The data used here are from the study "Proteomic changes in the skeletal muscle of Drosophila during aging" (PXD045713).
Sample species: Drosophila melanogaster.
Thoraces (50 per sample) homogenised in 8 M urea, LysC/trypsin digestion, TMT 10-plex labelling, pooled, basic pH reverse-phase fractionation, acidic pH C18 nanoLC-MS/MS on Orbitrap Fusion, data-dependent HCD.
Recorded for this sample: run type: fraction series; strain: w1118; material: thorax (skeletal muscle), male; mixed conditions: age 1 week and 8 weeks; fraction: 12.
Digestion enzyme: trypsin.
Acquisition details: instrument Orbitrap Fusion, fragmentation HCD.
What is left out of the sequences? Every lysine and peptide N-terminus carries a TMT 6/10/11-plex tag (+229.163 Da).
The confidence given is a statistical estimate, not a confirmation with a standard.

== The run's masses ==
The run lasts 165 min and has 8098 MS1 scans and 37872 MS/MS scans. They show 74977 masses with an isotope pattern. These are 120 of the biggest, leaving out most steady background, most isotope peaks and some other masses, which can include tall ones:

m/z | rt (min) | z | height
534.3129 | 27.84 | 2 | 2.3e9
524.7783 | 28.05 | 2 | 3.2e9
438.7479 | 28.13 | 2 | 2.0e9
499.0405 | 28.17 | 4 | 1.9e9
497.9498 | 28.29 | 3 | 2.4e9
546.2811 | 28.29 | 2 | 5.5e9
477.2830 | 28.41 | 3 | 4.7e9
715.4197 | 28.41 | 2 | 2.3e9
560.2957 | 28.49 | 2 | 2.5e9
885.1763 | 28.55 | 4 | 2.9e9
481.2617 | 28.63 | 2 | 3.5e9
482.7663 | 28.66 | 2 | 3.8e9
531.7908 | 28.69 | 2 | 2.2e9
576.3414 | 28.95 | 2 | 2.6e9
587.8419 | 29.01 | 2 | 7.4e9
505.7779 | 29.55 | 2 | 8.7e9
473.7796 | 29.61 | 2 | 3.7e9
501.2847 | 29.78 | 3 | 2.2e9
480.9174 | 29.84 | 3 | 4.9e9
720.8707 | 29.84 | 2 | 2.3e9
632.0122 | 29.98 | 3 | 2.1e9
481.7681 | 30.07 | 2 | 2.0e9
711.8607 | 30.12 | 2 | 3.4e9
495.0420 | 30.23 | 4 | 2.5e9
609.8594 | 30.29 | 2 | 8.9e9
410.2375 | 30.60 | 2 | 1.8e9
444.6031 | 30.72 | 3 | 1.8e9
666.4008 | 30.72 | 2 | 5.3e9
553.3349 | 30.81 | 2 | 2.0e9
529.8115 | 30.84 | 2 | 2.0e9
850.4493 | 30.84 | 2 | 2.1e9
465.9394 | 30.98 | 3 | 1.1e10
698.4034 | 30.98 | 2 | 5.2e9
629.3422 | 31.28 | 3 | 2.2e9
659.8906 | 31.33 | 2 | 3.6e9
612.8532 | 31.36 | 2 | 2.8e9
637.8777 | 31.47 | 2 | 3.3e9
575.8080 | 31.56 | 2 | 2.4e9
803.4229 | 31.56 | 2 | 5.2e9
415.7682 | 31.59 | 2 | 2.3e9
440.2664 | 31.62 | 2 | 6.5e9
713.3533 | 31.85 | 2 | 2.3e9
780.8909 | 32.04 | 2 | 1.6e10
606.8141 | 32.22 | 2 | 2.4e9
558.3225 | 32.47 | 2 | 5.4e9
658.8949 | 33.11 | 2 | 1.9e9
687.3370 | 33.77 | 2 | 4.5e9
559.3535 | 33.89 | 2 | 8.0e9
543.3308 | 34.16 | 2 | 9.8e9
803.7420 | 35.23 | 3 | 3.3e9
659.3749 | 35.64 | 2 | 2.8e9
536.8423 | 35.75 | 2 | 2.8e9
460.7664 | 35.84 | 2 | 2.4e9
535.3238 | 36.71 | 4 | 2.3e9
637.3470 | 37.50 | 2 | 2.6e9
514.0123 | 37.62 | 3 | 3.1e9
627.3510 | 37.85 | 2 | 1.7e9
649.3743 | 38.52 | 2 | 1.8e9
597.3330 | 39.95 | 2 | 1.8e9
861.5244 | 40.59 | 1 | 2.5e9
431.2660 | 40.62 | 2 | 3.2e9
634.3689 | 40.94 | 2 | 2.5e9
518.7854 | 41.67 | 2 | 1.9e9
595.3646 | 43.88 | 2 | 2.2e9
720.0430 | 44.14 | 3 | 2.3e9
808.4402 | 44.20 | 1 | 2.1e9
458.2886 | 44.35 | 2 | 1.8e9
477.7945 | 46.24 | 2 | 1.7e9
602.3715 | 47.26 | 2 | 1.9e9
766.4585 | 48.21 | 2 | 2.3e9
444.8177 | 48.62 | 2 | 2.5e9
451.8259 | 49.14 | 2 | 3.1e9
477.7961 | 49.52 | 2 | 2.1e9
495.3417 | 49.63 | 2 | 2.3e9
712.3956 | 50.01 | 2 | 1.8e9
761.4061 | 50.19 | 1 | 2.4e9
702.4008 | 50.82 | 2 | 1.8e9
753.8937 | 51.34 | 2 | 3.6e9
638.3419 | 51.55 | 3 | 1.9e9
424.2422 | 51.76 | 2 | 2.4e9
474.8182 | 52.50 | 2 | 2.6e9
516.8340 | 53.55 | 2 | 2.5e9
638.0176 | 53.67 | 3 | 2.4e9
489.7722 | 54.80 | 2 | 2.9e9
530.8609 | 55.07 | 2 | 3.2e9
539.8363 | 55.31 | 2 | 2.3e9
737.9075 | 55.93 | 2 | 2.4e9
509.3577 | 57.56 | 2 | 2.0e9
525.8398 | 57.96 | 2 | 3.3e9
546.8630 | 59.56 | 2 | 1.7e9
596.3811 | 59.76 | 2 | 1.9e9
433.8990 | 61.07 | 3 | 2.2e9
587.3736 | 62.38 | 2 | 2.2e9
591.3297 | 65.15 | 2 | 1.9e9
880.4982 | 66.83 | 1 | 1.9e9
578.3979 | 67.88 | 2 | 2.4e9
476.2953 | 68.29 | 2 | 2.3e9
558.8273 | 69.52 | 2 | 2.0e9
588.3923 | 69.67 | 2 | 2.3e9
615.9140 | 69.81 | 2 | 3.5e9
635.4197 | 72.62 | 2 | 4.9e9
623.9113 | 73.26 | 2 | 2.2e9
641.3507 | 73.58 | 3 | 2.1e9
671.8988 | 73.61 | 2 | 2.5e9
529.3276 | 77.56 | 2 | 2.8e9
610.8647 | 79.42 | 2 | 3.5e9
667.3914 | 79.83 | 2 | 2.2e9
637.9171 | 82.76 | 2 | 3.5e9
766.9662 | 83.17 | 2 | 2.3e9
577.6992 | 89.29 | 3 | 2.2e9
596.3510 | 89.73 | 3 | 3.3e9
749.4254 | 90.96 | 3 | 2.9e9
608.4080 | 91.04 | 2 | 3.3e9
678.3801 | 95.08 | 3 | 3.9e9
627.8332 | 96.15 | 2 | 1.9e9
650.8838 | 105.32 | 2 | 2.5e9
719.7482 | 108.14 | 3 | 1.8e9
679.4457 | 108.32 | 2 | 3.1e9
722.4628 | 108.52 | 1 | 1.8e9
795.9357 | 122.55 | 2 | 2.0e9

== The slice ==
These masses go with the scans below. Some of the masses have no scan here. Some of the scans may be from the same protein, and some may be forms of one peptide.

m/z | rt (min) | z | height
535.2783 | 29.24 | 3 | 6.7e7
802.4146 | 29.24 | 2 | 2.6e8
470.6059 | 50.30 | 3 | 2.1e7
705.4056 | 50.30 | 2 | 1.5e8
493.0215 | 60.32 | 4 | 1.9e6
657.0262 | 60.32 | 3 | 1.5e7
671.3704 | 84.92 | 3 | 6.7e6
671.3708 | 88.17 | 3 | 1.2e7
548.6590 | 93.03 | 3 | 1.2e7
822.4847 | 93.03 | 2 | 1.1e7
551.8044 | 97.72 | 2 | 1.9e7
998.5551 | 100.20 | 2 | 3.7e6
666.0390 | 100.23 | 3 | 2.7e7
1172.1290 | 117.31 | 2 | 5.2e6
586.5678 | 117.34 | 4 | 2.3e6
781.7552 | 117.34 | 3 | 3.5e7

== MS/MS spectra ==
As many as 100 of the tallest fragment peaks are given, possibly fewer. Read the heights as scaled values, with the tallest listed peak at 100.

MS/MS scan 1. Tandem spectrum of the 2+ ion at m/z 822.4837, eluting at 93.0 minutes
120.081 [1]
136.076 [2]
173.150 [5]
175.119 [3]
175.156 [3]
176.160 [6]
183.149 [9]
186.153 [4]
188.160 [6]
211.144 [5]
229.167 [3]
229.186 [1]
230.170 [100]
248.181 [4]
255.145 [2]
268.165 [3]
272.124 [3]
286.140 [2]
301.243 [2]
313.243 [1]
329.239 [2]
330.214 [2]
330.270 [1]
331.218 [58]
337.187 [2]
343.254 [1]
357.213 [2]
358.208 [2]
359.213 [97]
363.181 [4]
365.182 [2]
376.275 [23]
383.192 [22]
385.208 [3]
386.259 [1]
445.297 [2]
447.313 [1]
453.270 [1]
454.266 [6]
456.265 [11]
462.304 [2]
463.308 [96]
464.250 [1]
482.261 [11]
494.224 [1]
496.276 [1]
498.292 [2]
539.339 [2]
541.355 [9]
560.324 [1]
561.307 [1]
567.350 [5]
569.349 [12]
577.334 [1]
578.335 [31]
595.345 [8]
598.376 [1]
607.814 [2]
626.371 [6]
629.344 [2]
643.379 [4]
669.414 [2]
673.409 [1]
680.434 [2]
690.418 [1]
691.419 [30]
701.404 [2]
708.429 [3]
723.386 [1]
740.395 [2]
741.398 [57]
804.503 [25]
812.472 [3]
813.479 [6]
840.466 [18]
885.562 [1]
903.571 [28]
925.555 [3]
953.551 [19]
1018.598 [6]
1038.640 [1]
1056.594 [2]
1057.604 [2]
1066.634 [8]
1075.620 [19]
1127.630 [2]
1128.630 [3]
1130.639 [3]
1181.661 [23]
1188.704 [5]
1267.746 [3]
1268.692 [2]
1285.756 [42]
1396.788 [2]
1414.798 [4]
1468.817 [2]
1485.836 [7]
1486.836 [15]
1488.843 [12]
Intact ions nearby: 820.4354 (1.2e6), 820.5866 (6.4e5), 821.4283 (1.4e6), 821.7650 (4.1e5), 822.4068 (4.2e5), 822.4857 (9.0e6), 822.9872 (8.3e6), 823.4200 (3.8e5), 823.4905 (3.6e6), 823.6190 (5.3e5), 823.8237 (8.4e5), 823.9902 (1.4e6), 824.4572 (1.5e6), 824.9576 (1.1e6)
Peak identities:
183.149,PL-CO internal
211.144,PL internal
230.170,tag ion
268.165,PLG internal
272.124,GDV internal
286.140,LGD internal
331.218,a1
359.213,b1
376.275,y1
383.192,PLGD internal
385.208,LGDV internal
445.297,y2-H2O
456.265,b2
463.308,y2
482.261,PLGDV internal
541.355,a3
560.324,y3-H2O
561.307,y3-NH3
569.349,b3
578.335,y3
595.345,PLGDVL internal
598.376,a4
626.371,b4
643.379,y10++
673.409,y4-H2O
691.419,y4
723.386,b5-H2O
741.398,b5
804.503,y5
812.472,a6
813.479,precursor-H2O++
840.466,b6
885.562,y6-H2O
903.571,y6
925.555,a7
953.551,b7
1018.598,y7
1038.640,a8
1057.604,y8-H2O
1066.634,b8
1075.620,y8
1181.661,b9
1188.704,y9
1267.746,y10-H2O
1268.692,b10
1285.756,y10
First choice: EPLGDVLLDSK (confidence 0.99)
Protein: phosphatidylinositol-3,5-bisphosphate 3-phosphatase (Mtmr6, Q8MLR7)

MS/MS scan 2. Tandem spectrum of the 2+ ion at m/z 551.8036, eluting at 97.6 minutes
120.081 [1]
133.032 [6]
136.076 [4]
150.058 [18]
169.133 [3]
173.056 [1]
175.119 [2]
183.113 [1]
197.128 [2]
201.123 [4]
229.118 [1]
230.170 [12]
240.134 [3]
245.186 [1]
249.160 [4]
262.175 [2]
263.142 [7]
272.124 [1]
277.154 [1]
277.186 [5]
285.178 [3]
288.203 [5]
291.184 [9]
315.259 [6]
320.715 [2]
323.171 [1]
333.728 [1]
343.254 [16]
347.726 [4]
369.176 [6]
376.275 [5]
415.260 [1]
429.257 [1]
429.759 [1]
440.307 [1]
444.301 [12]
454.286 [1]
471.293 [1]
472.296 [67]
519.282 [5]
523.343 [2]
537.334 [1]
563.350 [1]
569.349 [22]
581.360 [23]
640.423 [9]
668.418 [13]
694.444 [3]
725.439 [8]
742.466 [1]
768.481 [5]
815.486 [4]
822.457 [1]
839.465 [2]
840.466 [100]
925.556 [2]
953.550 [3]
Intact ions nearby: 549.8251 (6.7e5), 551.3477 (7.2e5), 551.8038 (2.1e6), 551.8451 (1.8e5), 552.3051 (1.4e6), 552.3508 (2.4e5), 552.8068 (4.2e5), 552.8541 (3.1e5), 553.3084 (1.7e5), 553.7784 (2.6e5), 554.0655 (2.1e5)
Peak identities:
150.058,y1
169.133,PV-CO internal
173.056,GD internal
197.128,PV internal
201.123,DL-CO internal
229.118,DL internal
230.170,tag ion
263.142,y2
272.124,VGD internal
315.259,a1
343.254,b1
369.176,PVGD internal
444.301,a2
454.286,b2-H2O
472.296,b2
569.349,b3
640.423,a4
668.418,b4
725.439,b5
822.457,b6-H2O
840.466,b6
925.556,a7
953.550,b7
First choice: LEPVGDLM (confidence 0.99)
Protein: Probable cytochrome P450 12b2, mitochondrial (Cyp12b2, Q9V8M2)

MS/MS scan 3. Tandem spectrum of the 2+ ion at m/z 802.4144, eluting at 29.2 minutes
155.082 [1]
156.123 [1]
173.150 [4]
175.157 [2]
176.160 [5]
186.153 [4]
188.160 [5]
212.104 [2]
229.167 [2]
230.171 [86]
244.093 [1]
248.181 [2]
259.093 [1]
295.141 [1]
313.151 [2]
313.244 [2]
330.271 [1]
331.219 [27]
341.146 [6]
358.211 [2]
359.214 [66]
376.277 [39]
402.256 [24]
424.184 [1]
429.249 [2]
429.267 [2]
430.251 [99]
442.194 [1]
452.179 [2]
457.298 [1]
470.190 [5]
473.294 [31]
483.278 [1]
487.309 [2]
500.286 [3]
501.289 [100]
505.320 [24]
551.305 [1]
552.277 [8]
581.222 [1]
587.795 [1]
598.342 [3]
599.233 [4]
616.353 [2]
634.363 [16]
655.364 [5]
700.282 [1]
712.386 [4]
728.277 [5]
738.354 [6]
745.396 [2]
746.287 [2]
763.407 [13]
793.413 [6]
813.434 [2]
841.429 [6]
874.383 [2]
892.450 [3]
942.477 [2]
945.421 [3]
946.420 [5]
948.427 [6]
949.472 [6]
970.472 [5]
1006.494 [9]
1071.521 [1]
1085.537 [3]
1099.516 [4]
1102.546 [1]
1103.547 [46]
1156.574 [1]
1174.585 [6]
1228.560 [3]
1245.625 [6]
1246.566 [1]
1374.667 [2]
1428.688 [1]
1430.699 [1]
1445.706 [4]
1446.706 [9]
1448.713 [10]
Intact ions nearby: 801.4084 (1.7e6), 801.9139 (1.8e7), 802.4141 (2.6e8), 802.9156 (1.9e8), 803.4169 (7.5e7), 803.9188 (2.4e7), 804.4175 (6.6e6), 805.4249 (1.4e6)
Peak identities:
155.082,PG internal
212.104,PGG internal
230.171,tag ion
244.093,GGE internal
259.093,EE internal
331.219,a1
341.146,PGGE internal
359.214,b1
376.277,y1
402.256,a2
430.251,b2
470.190,PGGEE internal
473.294,a3
483.278,b3-H2O
487.309,y2-H2O
501.289,b3
505.320,y2
552.277,y8++
587.795,y9++
598.342,b4
599.233,PGGEEE internal
616.353,y3-H2O
634.363,y3
655.364,b5
712.386,b6
745.396,y4-H2O
763.407,y4
793.413,precursor-H2O++
813.434,a7
841.429,b7
892.450,y5
942.477,a8
949.472,y6
970.472,b8
1006.494,y7
1071.521,a9
1085.537,y8-H2O
1099.516,b9
1103.547,y8
1156.574,y9-H2O
1174.585,y9
1228.560,b10
1245.625,y10
First choice: EAAPGGEEEEK (confidence 0.99)
Protein: VhaAC45-related protein, isoform B (VhaAC45RP, Q0KHY8)

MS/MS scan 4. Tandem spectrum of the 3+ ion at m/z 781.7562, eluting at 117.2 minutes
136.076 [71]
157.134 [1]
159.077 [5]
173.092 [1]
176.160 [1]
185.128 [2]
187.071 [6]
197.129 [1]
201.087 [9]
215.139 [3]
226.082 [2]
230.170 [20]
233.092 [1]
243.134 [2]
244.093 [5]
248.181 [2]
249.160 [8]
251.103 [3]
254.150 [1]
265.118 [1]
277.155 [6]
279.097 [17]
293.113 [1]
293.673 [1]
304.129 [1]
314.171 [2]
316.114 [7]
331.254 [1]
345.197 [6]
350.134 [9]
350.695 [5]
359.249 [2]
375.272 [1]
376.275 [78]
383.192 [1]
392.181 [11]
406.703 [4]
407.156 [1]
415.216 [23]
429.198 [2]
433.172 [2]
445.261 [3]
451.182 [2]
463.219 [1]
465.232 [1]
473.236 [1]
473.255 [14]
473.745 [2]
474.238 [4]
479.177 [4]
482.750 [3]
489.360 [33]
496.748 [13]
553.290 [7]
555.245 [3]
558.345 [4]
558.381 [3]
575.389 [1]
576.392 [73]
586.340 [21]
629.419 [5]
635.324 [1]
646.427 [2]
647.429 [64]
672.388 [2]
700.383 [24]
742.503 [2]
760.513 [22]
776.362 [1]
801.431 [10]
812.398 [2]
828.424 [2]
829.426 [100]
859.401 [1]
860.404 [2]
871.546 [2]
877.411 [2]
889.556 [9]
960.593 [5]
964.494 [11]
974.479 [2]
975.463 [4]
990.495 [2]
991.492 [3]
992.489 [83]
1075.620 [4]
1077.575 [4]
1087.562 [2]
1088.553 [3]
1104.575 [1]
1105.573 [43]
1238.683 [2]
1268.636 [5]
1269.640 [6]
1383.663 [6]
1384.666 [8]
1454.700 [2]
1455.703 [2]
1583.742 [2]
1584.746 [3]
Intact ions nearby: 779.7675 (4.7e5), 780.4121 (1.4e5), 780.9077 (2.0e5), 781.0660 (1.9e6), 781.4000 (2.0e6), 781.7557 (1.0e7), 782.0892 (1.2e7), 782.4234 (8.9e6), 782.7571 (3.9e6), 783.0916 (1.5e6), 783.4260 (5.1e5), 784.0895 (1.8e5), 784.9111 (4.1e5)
Peak identities:
136.076,immonium Y
157.134,LA-CO internal
159.077,AS internal
173.092,AE-CO internal
185.128,LA internal
187.071,DA internal
201.087,AE internal
215.139,EL-CO internal
226.082,NE-H2O internal
230.170,tag ion
243.134,EL internal
244.093,NE internal
249.160,YL-CO internal
251.103,YD-CO internal
265.118,EY-CO internal
277.155,YL internal
279.097,YD internal
293.113,EY internal
314.171,AEL internal
316.114,DAE internal
345.197,b1
350.134,YDA internal
359.249,y1-NH3
376.275,y1
392.181,LYD internal
407.156,NEY internal
429.198,DAEL internal
445.261,a2
463.219,LYDA internal
473.255,b2
479.177,YDAE internal
489.360,y2
555.245,YLYD internal
558.345,a3
558.381,y3-H2O
576.392,y3
586.340,b3
629.419,y4-H2O
647.429,y4
672.388,a4
700.383,b4
742.503,y5-H2O
760.513,y5
801.431,a5
812.398,b5-NH3
829.426,b5
871.546,y6-H2O
889.556,y6
960.593,y7
964.494,a6
974.479,b6-H2O
975.463,b6-NH3
992.489,b6
1075.620,y8
1077.575,a7
1087.562,b7-H2O
1088.553,b7-NH3
1105.573,b7
1238.683,y9
1268.636,b8
1269.640,b8 13C
1383.663,b9
1384.666,b9 13C
1454.700,b10
1455.703,b10 13C
1583.742,b11
1584.746,b11 13C
First choice: DQLNEYLYDAELASLK (confidence 0.99)
Protein: Insulin-degrading enzyme (Ide, P22817)

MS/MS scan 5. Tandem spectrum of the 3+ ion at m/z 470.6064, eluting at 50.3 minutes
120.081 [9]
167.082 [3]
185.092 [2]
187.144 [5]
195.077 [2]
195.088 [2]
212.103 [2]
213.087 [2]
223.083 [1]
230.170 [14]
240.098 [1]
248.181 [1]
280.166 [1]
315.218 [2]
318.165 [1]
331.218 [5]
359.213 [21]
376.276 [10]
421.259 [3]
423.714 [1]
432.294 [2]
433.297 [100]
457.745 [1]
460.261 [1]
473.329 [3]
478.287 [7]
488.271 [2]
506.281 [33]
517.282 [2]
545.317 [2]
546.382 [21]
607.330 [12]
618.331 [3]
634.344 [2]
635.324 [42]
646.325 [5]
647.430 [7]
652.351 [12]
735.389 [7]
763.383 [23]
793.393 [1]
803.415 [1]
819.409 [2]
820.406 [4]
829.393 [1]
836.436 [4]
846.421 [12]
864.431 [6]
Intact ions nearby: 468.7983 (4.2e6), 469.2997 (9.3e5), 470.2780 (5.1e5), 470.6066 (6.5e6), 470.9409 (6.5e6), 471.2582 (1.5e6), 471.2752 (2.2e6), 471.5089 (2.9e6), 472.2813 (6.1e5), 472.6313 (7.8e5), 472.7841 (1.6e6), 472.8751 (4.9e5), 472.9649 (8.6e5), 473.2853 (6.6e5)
Peak identities:
120.081,immonium F
230.170,tag ion
331.218,a1
359.213,b1
376.276,y1
433.297,y2
478.287,a2
488.271,b2-H2O
506.281,b2
546.382,y3
607.330,a3
635.324,b3
647.430,y4
735.389,a4
763.383,b4
836.436,a5
846.421,b5-H2O
864.431,b5
First choice: EFEQTIGK (confidence 0.99)
Protein: carnitine O-palmitoyltransferase (whd, Q9V3K9)

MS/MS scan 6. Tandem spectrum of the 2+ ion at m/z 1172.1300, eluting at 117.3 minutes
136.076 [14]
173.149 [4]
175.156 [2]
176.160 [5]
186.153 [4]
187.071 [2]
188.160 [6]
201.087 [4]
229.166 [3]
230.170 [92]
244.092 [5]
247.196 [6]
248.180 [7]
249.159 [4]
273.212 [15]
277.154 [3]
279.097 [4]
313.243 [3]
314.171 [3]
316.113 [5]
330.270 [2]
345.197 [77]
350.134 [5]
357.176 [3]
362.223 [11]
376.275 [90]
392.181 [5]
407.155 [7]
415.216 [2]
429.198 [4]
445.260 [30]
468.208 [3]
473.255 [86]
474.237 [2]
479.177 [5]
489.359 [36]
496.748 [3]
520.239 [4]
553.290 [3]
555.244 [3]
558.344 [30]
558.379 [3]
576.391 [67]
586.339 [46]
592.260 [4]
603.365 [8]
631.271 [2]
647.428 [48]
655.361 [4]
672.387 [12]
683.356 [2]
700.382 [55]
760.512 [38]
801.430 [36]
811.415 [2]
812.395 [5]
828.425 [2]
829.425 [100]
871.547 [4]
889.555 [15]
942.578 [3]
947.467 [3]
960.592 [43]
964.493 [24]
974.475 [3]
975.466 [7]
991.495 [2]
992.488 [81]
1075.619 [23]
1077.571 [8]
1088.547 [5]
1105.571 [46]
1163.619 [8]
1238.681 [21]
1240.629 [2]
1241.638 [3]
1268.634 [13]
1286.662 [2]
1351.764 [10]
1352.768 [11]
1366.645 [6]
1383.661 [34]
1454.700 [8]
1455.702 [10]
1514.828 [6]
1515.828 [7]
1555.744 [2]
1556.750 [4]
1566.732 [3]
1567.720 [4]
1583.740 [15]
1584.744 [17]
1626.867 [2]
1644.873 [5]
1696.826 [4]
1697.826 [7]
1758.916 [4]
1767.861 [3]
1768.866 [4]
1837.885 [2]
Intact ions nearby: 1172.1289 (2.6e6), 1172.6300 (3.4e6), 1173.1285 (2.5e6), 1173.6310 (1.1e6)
The same neutral mass as scan 4, in a different charge state and at about the same time. Shared peaks include scan 4's y2, y3, y4, y5, y6, y7, y8 and y9.
Peak identities:
136.076,immonium Y
187.071,DA internal
201.087,AE internal
230.170,tag ion
244.092,NE internal
249.159,YL-CO internal
277.154,YL internal
279.097,YD internal
314.171,AEL internal
316.113,DAE internal
345.197,b1
350.134,YDA internal
357.176,LNE internal
376.275,y1
392.181,LYD internal
407.155,NEY internal
429.198,DAEL internal
445.260,a2
473.255,b2
479.177,YDAE internal
489.359,y2
520.239,LNEY internal
555.244,YLYD internal
558.344,a3
558.379,y3-H2O
576.391,y3
586.339,b3
647.428,y4
672.387,a4
683.356,b4-NH3
700.382,b4
760.512,y5
801.430,a5
811.415,b5-H2O
812.395,b5-NH3
829.425,b5
871.547,y6-H2O
889.555,y6
942.578,y7-H2O
960.592,y7
964.493,a6
974.475,b6-H2O
975.466,b6-NH3
992.488,b6
1075.619,y8
1077.571,a7
1088.547,b7-NH3
1105.571,b7
1163.619,precursor-NH3++
1238.681,y9
1268.634,b8
1351.764,y10
1352.768,y10 13C
1366.645,b9-NH3
1383.661,b9
1454.700,b10
1455.702,b10 13C
1514.828,y11
1515.828,y11 13C
1555.744,a11
1556.750,a11 13C
1583.740,b11
1584.744,b11 13C
1696.826,b12
1697.826,b12 13C
1767.861,b13
1768.866,b13 13C
First choice: DQLNEYLYDAELASLK (confidence 0.99)
Protein: Insulin-degrading enzyme (Ide, P22817)

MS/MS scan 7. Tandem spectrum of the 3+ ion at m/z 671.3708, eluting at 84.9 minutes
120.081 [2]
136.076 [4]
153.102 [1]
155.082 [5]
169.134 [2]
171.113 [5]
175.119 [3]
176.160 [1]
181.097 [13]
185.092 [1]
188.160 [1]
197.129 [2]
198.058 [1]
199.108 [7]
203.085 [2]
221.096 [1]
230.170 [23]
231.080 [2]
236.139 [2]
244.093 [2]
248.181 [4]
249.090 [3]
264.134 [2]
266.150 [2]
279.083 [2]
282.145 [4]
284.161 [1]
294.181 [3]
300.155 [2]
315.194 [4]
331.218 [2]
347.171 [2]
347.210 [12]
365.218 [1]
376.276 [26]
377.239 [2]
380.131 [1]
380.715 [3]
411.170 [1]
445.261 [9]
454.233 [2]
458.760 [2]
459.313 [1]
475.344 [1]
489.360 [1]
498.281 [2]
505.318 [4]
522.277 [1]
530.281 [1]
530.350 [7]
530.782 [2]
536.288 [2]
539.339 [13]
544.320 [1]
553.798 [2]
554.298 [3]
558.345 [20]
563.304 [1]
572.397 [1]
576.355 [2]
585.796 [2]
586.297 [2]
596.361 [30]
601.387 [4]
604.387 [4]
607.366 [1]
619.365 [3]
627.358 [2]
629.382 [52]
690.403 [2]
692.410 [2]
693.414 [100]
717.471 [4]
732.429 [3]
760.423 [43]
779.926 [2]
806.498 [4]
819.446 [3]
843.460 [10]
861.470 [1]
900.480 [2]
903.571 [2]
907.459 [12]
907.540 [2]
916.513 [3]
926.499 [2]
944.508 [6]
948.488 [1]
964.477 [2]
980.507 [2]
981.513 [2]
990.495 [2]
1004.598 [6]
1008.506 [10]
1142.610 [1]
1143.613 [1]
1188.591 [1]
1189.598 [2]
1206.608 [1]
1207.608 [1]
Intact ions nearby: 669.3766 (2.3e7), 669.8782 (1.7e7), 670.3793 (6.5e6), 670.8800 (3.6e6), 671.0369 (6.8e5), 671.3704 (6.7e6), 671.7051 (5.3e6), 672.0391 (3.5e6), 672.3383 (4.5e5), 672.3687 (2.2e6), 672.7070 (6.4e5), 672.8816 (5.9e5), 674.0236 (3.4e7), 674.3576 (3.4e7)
Peak identities:
136.076,immonium Y
155.082,PG internal
171.113,TP-CO internal
181.097,TP-H2O internal
199.108,TP internal
203.085,AM internal
221.096,M[+15.9949]T-CO internal
230.170,tag ion
231.080,M[+15.9949]T-H2O internal
249.090,M[+15.9949]T internal
279.083,MM[+15.9949] internal
282.145,TPT-H2O internal
300.155,TPT internal
331.218,b1
347.210,y4++
376.276,y1
380.131,MM[+15.9949]T internal
445.261,b2
530.350,a3
539.339,y2
544.320,y8-H2O++
558.345,b3
596.361,y3
601.387,a4
629.382,b4
693.414,y4
732.429,a5
760.423,b5
806.498,y5
843.460,b6-CH4SO
907.459,b6
907.540,y6
944.508,b7-CH4SO
980.507,a7
981.513,a7 13C
990.495,b7-H2O
1004.598,y7
1008.506,b7
1142.610,b9-CH4SO
1143.613,b9-CH4SO 13C
1188.591,b9-H2O
1189.598,b9-H2O 13C
1206.608,b9
1207.608,b9 13C
First choice: TNLAMM[+15.9949]TPTLPGYK (confidence 0.99)
Protein: Phosphoenolpyruvate carboxykinase [GTP] (Pepck2, Q7JXB5)

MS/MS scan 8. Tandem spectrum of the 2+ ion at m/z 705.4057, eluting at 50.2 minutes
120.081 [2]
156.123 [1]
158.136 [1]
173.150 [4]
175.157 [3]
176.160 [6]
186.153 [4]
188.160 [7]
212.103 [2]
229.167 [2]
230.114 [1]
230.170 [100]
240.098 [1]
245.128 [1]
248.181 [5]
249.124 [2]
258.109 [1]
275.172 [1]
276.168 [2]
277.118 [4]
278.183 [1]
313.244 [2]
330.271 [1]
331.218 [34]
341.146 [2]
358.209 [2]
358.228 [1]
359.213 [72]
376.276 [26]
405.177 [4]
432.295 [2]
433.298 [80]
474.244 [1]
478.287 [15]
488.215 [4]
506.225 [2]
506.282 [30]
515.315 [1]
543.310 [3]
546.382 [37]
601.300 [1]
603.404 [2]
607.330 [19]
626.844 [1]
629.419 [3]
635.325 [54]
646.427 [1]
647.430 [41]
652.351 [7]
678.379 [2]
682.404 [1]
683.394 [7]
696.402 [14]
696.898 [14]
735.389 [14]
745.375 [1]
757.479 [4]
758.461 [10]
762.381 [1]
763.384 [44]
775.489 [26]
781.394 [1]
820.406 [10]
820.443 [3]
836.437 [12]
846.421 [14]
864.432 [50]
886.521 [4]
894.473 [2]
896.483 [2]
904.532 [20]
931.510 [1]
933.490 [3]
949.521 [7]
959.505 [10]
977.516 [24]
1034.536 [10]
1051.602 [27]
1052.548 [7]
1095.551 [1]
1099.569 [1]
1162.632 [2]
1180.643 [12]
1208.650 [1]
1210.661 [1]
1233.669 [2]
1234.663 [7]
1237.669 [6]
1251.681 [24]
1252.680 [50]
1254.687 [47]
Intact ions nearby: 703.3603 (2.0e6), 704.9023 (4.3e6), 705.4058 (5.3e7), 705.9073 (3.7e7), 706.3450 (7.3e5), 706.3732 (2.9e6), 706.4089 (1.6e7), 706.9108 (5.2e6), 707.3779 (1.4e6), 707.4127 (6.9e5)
Same neutral mass as scan 5, in a different charge state and at about the same time. The peaks in common include scan 5's b2, b3, b4, b5, y1, y2, y3 and y4.
Peak identities:
120.081,immonium F
212.103,QT-H2O internal
230.114,QT internal
230.170,tag ion
240.098,EQ-H2O internal
249.124,FE-CO internal
258.109,EQ internal
277.118,FE internal
331.218,a1
359.213,b1
376.276,y1
405.177,FEQ internal
433.298,y2
478.287,a2
506.225,FEQT internal
506.282,b2
546.382,y3
607.330,a3
629.419,y4-H2O
635.325,b3
647.430,y4
696.402,precursor-H2O++
696.898,precursor-NH3++
735.389,a4
745.375,b4-H2O
757.479,y5-H2O
758.461,y5-NH3
763.384,b4
775.489,y5
836.437,a5
846.421,b5-H2O
864.432,b5
886.521,y6-H2O
904.532,y6
949.521,a6
959.505,b6-H2O
977.516,b6
1034.536,b7
1051.602,y7
First choice: EFEQTIGK (confidence 0.99)
Protein: carnitine O-palmitoyltransferase (whd, Q9V3K9)

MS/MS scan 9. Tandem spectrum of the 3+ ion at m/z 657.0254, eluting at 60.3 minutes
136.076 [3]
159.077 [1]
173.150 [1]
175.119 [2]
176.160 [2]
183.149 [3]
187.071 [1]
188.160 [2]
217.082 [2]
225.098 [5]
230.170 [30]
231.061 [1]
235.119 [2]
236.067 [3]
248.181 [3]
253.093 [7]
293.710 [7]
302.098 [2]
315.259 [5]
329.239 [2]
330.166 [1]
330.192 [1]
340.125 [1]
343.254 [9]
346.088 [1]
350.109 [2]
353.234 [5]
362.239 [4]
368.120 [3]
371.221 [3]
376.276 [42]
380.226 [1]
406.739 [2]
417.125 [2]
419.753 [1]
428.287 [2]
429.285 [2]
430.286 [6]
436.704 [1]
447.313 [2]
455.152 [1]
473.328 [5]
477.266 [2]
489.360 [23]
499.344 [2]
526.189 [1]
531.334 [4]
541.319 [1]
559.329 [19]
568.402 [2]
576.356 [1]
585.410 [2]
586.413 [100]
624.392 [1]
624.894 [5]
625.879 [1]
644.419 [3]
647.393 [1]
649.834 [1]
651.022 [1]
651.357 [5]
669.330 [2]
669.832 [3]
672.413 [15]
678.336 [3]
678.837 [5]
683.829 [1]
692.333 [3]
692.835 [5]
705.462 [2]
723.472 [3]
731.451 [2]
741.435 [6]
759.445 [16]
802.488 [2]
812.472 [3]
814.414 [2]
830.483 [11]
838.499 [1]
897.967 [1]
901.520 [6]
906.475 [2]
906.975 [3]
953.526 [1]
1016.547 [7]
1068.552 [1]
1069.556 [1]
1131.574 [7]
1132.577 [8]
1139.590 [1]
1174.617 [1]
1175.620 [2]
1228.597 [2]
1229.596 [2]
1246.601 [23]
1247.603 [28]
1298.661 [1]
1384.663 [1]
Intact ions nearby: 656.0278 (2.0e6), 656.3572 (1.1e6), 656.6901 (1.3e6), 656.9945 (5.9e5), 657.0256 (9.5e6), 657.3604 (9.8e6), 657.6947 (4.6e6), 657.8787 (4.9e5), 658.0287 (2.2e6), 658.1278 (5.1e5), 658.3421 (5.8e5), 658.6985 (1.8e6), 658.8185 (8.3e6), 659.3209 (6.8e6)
Peak identities:
159.077,SA internal
187.071,AD internal
217.082,SE internal
225.098,DH-CO internal
230.170,tag ion
231.061,DD internal
235.119,HP internal
253.093,DH internal
293.710,y3++
302.098,ADD internal
315.259,a1
330.166,SEL internal
343.254,b1
346.088,DDD internal
362.239,y4++
368.120,DDH internal
376.276,y1
417.125,ADDD internal
419.753,y5++
430.286,b2
477.266,y6++
489.360,y2
531.334,a3
541.319,b3-H2O
559.329,b3
568.402,y3-H2O
586.413,y3
644.419,a4
651.022,precursor-H2O+++
651.357,precursor-NH3+++
672.413,b4
692.333,b11++
692.835,b11++ 13C
705.462,y4-H2O
723.472,y4
731.451,a5
741.435,b5-H2O
759.445,b5
802.488,a6
812.472,b6-H2O
830.483,b6
838.499,y5
901.520,b7
953.526,y6
1016.547,b8
1068.552,y7
1069.556,y7 13C
1131.574,b9
1132.577,b9 13C
1139.590,y8
1228.597,b10-H2O
1229.596,b10-H2O 13C
1246.601,b10
1247.603,b10 13C
First choice: LSELSAADDDHPLK (confidence 0.99)
Protein: phosphatidylinositol-3,5-bisphosphate 3-phosphatase (Mtmr6, Q8MLR7)

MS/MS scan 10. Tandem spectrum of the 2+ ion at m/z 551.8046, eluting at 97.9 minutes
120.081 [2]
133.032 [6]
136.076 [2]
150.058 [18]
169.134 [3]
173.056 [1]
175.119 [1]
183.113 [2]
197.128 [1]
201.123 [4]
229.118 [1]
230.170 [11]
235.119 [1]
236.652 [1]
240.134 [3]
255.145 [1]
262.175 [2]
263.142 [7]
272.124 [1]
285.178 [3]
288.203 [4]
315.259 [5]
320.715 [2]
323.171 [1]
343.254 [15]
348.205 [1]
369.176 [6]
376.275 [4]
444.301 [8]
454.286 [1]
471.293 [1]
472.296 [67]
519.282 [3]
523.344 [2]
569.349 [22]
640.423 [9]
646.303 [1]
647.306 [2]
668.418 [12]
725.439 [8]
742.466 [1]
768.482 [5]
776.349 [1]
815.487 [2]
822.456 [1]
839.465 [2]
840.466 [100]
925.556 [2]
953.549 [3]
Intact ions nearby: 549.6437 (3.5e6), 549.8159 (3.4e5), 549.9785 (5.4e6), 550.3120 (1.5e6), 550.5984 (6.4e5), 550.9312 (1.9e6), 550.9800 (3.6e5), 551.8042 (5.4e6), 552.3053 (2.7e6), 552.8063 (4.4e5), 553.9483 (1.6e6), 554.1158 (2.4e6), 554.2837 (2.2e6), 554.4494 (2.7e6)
Same precursor as scan 2 and at about the same time. Shared peaks include that scan's b2, b3, b4, b5, b6, b7, y1 and y2.
Peak identities:
150.058,y1
169.134,PV-CO internal
173.056,GD internal
197.128,PV internal
201.123,DL-CO internal
229.118,DL internal
230.170,tag ion
263.142,y2
272.124,VGD internal
315.259,a1
343.254,b1
369.176,PVGD internal
444.301,a2
454.286,b2-H2O
472.296,b2
569.349,b3
640.423,a4
668.418,b4
725.439,b5
822.456,b6-H2O
840.466,b6
925.556,a7
953.549,b7
First choice: LEPVGDLM (confidence 0.99)
Protein: Probable cytochrome P450 12b2, mitochondrial (Cyp12b2, Q9V8M2)

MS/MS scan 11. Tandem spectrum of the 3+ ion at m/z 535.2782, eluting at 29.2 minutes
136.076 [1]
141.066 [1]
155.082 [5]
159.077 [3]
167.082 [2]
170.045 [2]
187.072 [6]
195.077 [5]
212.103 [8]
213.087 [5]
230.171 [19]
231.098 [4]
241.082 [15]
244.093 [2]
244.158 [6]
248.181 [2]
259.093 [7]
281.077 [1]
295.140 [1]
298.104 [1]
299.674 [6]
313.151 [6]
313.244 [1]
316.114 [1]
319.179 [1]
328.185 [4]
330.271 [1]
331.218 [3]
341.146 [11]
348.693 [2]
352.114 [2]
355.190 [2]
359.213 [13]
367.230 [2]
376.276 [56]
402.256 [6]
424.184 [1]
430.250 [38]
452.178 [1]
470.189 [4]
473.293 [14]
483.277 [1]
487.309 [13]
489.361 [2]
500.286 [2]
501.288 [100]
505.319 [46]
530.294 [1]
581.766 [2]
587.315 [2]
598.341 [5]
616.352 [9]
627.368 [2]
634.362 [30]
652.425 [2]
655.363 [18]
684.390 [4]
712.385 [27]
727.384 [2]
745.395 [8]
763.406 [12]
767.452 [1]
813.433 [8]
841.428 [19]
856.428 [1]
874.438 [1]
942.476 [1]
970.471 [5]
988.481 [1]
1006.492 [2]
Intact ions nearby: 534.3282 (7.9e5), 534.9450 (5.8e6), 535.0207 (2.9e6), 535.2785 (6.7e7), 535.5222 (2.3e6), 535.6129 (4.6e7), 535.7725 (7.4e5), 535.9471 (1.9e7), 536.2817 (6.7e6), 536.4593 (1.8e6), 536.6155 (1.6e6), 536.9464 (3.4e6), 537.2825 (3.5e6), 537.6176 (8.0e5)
Same neutral mass as scan 3, at another charge and at about the same time. Recurring here: scan 3's b6, b7, b8, y1, y2, y3, y4 and y7.
Peak identities:
155.082,PG internal
159.077,GE-CO internal
187.072,GE internal
212.103,PGG internal
230.171,tag ion
231.098,EE-CO internal
241.082,EE-H2O internal
244.093,GGE internal
244.158,y2-H2O++
259.093,EE internal
298.104,GEE-H2O internal
316.114,GEE internal
331.218,a1
341.146,PGGE internal
359.213,b1
376.276,y1
402.256,a2
430.250,b2
470.189,PGGEE internal
473.293,a3
483.277,b3-H2O
487.309,y2-H2O
501.288,b3
505.319,y2
598.341,b4
616.352,y3-H2O
627.368,a5
634.362,y3
655.363,b5
684.390,a6
712.385,b6
745.395,y4-H2O
763.406,y4
813.433,a7
841.428,b7
874.438,y5-H2O
942.476,a8
970.471,b8
988.481,y7-H2O
1006.492,y7
First choice: EAAPGGEEEEK (confidence 0.99)
Protein: VhaAC45-related protein, isoform B (VhaAC45RP, Q0KHY8)

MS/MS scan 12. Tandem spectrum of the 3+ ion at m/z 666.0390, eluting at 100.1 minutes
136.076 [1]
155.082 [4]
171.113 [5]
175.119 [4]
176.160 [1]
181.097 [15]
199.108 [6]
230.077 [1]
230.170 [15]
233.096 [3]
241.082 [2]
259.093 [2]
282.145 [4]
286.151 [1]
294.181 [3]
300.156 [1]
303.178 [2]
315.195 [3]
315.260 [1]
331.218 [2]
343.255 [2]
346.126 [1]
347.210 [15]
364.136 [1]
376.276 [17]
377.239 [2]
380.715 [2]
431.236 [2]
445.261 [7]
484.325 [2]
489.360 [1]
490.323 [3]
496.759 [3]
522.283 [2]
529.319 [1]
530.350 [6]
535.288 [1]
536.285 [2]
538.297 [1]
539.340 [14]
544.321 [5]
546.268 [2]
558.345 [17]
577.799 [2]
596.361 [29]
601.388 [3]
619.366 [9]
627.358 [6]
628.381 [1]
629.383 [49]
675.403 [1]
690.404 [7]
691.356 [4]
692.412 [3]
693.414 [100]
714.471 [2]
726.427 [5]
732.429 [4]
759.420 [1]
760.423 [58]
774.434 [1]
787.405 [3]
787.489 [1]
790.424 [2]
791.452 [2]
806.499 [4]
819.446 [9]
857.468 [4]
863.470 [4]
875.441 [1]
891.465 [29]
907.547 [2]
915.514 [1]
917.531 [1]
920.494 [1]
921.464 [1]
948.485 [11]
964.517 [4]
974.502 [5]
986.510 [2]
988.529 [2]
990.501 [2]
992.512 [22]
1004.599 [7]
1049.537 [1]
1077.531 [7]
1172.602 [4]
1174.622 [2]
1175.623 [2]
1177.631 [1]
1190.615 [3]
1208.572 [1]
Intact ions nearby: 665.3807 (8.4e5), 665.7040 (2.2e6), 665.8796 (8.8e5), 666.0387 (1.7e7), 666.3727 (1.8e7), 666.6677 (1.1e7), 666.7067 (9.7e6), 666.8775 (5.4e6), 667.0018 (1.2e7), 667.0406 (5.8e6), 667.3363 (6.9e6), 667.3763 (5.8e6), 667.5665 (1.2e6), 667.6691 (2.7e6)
Against scan 7, this peptide measures about 16.00 Da lighter. Recurring here: that scan's y1, y2, y3, y4, y4++, y5, y6 and y7. Shifted by that mass: that scan's b6 to 891.465, b7 to 992.512, b9 to 1190.615.
Peak identities:
136.076,immonium Y
155.082,PG internal
171.113,TP-CO internal
181.097,TP-H2O internal
199.108,TP internal
230.170,tag ion
233.096,MT internal
282.145,TPT-H2O internal
300.156,TPT internal
331.218,b1
346.126,MMT-H2O internal
347.210,y4++
364.136,MMT internal
376.276,y1
445.261,b2
530.350,a3
539.340,y2
544.321,y8-H2O++
558.345,b3
596.361,y3
601.388,a4
629.383,b4
675.403,y4-H2O
693.414,y4
732.429,a5
760.423,b5
806.499,y5
863.470,a6
891.465,b6
907.547,y6
964.517,a7
974.502,b7-H2O
992.512,b7
1004.599,y7
1172.602,b9-H2O
1190.615,b9
First choice: TNLAMMTPTLPGYK (confidence 0.99)
Protein: Phosphoenolpyruvate carboxykinase [GTP] (Pepck2, Q7JXB5)
Likely interfering peptide: FLEAEEEMVM[+15.9949]LQQR, charge 3, m/z 666.67; its peaks: y1 175.119, y2 303.178, y3 431.236, b2 490.323, b3 619.366, b4 690.404, y5 691.356, y6 790.424, b5 819.446, y7 921.464, b6 948.485, b7 1077.531, b8 1208.572

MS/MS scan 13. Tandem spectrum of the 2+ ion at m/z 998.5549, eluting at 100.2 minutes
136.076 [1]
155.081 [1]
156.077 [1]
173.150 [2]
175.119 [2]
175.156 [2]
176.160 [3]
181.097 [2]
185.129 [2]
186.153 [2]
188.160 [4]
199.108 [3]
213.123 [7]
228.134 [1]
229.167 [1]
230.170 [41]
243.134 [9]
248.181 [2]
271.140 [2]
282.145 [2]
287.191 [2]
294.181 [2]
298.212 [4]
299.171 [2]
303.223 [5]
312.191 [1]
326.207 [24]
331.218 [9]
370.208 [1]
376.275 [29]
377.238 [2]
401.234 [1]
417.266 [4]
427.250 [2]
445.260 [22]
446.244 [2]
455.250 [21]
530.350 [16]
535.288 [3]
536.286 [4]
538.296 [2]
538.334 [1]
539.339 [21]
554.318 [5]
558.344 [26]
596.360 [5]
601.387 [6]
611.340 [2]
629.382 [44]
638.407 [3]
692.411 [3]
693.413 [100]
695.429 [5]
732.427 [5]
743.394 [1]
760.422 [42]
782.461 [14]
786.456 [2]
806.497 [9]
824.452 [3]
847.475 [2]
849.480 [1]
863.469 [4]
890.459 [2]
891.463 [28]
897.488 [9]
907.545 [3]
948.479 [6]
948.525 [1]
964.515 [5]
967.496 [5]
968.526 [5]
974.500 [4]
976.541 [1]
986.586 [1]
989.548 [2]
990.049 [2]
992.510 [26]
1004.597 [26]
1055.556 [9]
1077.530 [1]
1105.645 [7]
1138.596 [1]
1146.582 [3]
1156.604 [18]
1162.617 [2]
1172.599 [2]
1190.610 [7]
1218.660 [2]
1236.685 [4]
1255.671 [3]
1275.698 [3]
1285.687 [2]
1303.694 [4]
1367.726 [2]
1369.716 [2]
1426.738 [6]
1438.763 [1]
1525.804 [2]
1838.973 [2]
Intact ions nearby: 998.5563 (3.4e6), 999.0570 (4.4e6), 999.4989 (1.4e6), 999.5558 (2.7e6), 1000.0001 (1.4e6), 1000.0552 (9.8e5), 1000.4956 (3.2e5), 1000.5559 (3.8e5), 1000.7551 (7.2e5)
The same neutral mass as scan 12, in a different charge state and at about the same time. Recurring here: that scan's b9, y1, y2, y3, y4, y5, y6 and y7.
Peak identities:
136.076,immonium Y
155.081,PG internal
181.097,TP-H2O internal
185.129,LA internal
199.108,TP internal
228.134,NL internal
230.170,tag ion
294.181,PTL-H2O internal
299.171,NLA internal
303.223,a1
312.191,PTL internal
331.218,b1
376.275,y1
417.266,a2
427.250,b2-H2O
445.260,b2
530.350,a3
539.339,y2
558.344,b3
596.360,y3
601.387,a4
629.382,b4
693.413,y4
732.427,a5
743.394,b5-NH3
760.422,b5
806.497,y5
863.469,a6
891.463,b6
907.545,y6
964.515,a7
974.500,b7-H2O
986.586,y7-H2O
989.548,precursor-H2O++
990.049,precursor-NH3++
992.510,b7
1004.597,y7
1105.645,y8
1162.617,a9
1172.599,b9-H2O
1190.610,b9
1236.685,y9
1275.698,a10
1285.687,b10-H2O
1303.694,b10
1367.726,y10
1438.763,y11
First choice: TNLAMMTPTLPGYK (confidence 0.99)
Protein: Phosphoenolpyruvate carboxykinase [GTP] (Pepck2, Q7JXB5)

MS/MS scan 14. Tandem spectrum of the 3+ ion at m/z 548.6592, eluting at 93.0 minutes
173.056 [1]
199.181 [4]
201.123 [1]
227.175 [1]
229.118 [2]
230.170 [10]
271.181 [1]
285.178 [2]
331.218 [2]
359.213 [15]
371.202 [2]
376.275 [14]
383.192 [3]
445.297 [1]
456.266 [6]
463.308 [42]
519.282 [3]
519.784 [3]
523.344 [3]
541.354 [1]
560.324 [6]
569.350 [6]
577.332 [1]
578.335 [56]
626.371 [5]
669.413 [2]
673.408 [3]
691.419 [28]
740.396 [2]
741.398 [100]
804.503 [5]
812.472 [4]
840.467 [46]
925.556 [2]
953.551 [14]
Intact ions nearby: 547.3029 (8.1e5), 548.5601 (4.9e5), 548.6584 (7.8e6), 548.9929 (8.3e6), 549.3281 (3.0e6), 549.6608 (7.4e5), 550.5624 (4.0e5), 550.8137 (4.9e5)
Same neutral mass as scan 1, in a different charge state and at about the same time. Shared peaks include that scan's b5, b6, b7, y1, y2, y3, y4 and y5.
Peak identities:
173.056,GD internal
199.181,LL-CO internal
201.123,LD-CO internal
227.175,LL internal
229.118,LD internal
230.170,tag ion
331.218,a1
359.213,b1
376.275,y1
383.192,PLGD internal
445.297,y2-H2O
456.266,b2
463.308,y2
541.354,a3
560.324,y3-H2O
569.350,b3
578.335,y3
626.371,b4
673.408,y4-H2O
691.419,y4
741.398,b5
804.503,y5
812.472,a6
840.467,b6
925.556,a7
953.551,b7
First choice: EPLGDVLLDSK (confidence 0.99)
Protein: phosphatidylinositol-3,5-bisphosphate 3-phosphatase (Mtmr6, Q8MLR7)

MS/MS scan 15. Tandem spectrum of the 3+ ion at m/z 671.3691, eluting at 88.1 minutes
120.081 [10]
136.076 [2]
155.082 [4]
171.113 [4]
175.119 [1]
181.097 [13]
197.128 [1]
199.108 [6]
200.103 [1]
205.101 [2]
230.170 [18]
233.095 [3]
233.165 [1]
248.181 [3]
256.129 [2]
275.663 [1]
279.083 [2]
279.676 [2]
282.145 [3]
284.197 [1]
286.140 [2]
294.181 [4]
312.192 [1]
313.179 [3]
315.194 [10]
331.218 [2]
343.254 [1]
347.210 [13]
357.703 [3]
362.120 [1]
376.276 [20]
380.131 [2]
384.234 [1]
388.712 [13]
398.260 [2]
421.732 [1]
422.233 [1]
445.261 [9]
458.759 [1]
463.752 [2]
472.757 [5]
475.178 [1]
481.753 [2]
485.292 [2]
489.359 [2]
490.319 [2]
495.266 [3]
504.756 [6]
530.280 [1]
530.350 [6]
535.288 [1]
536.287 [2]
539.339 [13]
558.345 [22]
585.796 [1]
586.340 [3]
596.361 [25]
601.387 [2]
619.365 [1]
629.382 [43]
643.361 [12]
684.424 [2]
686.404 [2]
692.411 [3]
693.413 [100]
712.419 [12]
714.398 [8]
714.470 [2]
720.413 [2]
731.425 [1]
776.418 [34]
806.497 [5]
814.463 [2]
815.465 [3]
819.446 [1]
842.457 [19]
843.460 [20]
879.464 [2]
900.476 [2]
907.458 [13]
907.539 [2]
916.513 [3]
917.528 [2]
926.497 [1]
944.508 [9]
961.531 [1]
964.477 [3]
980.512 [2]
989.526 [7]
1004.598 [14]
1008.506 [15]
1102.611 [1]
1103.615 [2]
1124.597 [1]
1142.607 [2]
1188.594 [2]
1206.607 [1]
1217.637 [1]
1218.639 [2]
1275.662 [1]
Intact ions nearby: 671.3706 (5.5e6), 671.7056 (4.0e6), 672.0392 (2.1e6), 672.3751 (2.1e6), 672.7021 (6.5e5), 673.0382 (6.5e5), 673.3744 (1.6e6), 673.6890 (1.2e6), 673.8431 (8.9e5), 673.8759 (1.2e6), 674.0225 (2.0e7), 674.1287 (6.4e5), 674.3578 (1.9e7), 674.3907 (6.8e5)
The same precursor as scan 7, but 3 min later. A modification may sit on another residue here, which would move the fragments between the two sites. The peaks in common include that scan's y1, y2, y3, y4, y4++, y5, y6 and y7.
Peak identities:
136.076,immonium Y
155.082,PG internal
171.113,TP-CO internal
181.097,TP-H2O internal
199.108,TP internal
205.101,MT-CO internal
230.170,tag ion
233.095,MT internal
279.083,M[+15.9949]M internal
294.181,PTL-H2O internal
312.192,PTL internal
331.218,b1
347.210,y4++
362.120,M[+15.9949]MT-H2O internal
376.276,y1
380.131,M[+15.9949]MT internal
445.261,b2
530.350,a3
539.339,y2
558.345,b3
596.361,y3
601.387,a4
629.382,b4
693.413,y4
712.419,b5-CH4SO
776.418,b5
806.497,y5
843.460,b6-CH4SO
879.464,a6
907.458,b6
907.539,y6
944.508,b7-CH4SO
980.512,a7
1004.598,y7
1008.506,b7
1142.607,b9-CH4SO
1188.594,b9-H2O
1206.607,b9
First choice: TNLAM[+15.9949]MTPTLPGYK (confidence 0.99)
Protein: Phosphoenolpyruvate carboxykinase [GTP] (Pepck2, Q7JXB5)

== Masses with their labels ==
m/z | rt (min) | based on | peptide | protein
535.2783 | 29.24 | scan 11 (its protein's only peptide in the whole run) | EAAPGGEEEEK | VhaAC45RP (rests on one peptide)
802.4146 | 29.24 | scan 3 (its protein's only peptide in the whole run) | EAAPGGEEEEK | VhaAC45RP (rests on one peptide)
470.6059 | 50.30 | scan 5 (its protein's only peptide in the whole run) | EFEQTIGK | whd (rests on one peptide)
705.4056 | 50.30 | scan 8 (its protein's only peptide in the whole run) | EFEQTIGK | whd (rests on one peptide)
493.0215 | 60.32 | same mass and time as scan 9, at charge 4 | LSELSAADDDHPLK | Mtmr6
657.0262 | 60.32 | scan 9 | LSELSAADDDHPLK | Mtmr6
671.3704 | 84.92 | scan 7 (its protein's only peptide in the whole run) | TNLAMM[+15.9949]TPTLPGYK | Pepck2 (rests on one peptide)
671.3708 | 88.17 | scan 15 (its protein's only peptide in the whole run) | TNLAM[+15.9949]MTPTLPGYK | Pepck2 (rests on one peptide)
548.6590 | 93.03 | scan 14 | EPLGDVLLDSK | Mtmr6
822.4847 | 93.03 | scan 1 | EPLGDVLLDSK | Mtmr6
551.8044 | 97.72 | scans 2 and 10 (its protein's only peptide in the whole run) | LEPVGDLM | Cyp12b2 (rests on one peptide)
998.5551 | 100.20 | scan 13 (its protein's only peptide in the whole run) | TNLAMMTPTLPGYK | Pepck2 (rests on one peptide)
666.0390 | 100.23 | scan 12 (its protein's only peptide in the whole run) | TNLAMMTPTLPGYK | Pepck2 (rests on one peptide)
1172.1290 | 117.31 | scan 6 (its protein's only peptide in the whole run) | DQLNEYLYDAELASLK | Ide (rests on one peptide)
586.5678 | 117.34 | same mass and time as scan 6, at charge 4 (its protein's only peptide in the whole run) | DQLNEYLYDAELASLK | Ide (rests on one peptide)
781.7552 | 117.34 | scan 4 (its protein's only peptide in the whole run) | DQLNEYLYDAELASLK | Ide (rests on one peptide)

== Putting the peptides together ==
- Scans 1, 9 and 14: 2 peptides of phosphatidylinositol-3,5-bisphosphate 3-phosphatase (Mtmr6, Q8MLR7). These scans cover residues 578-588 and 649-662 of its 761 residues.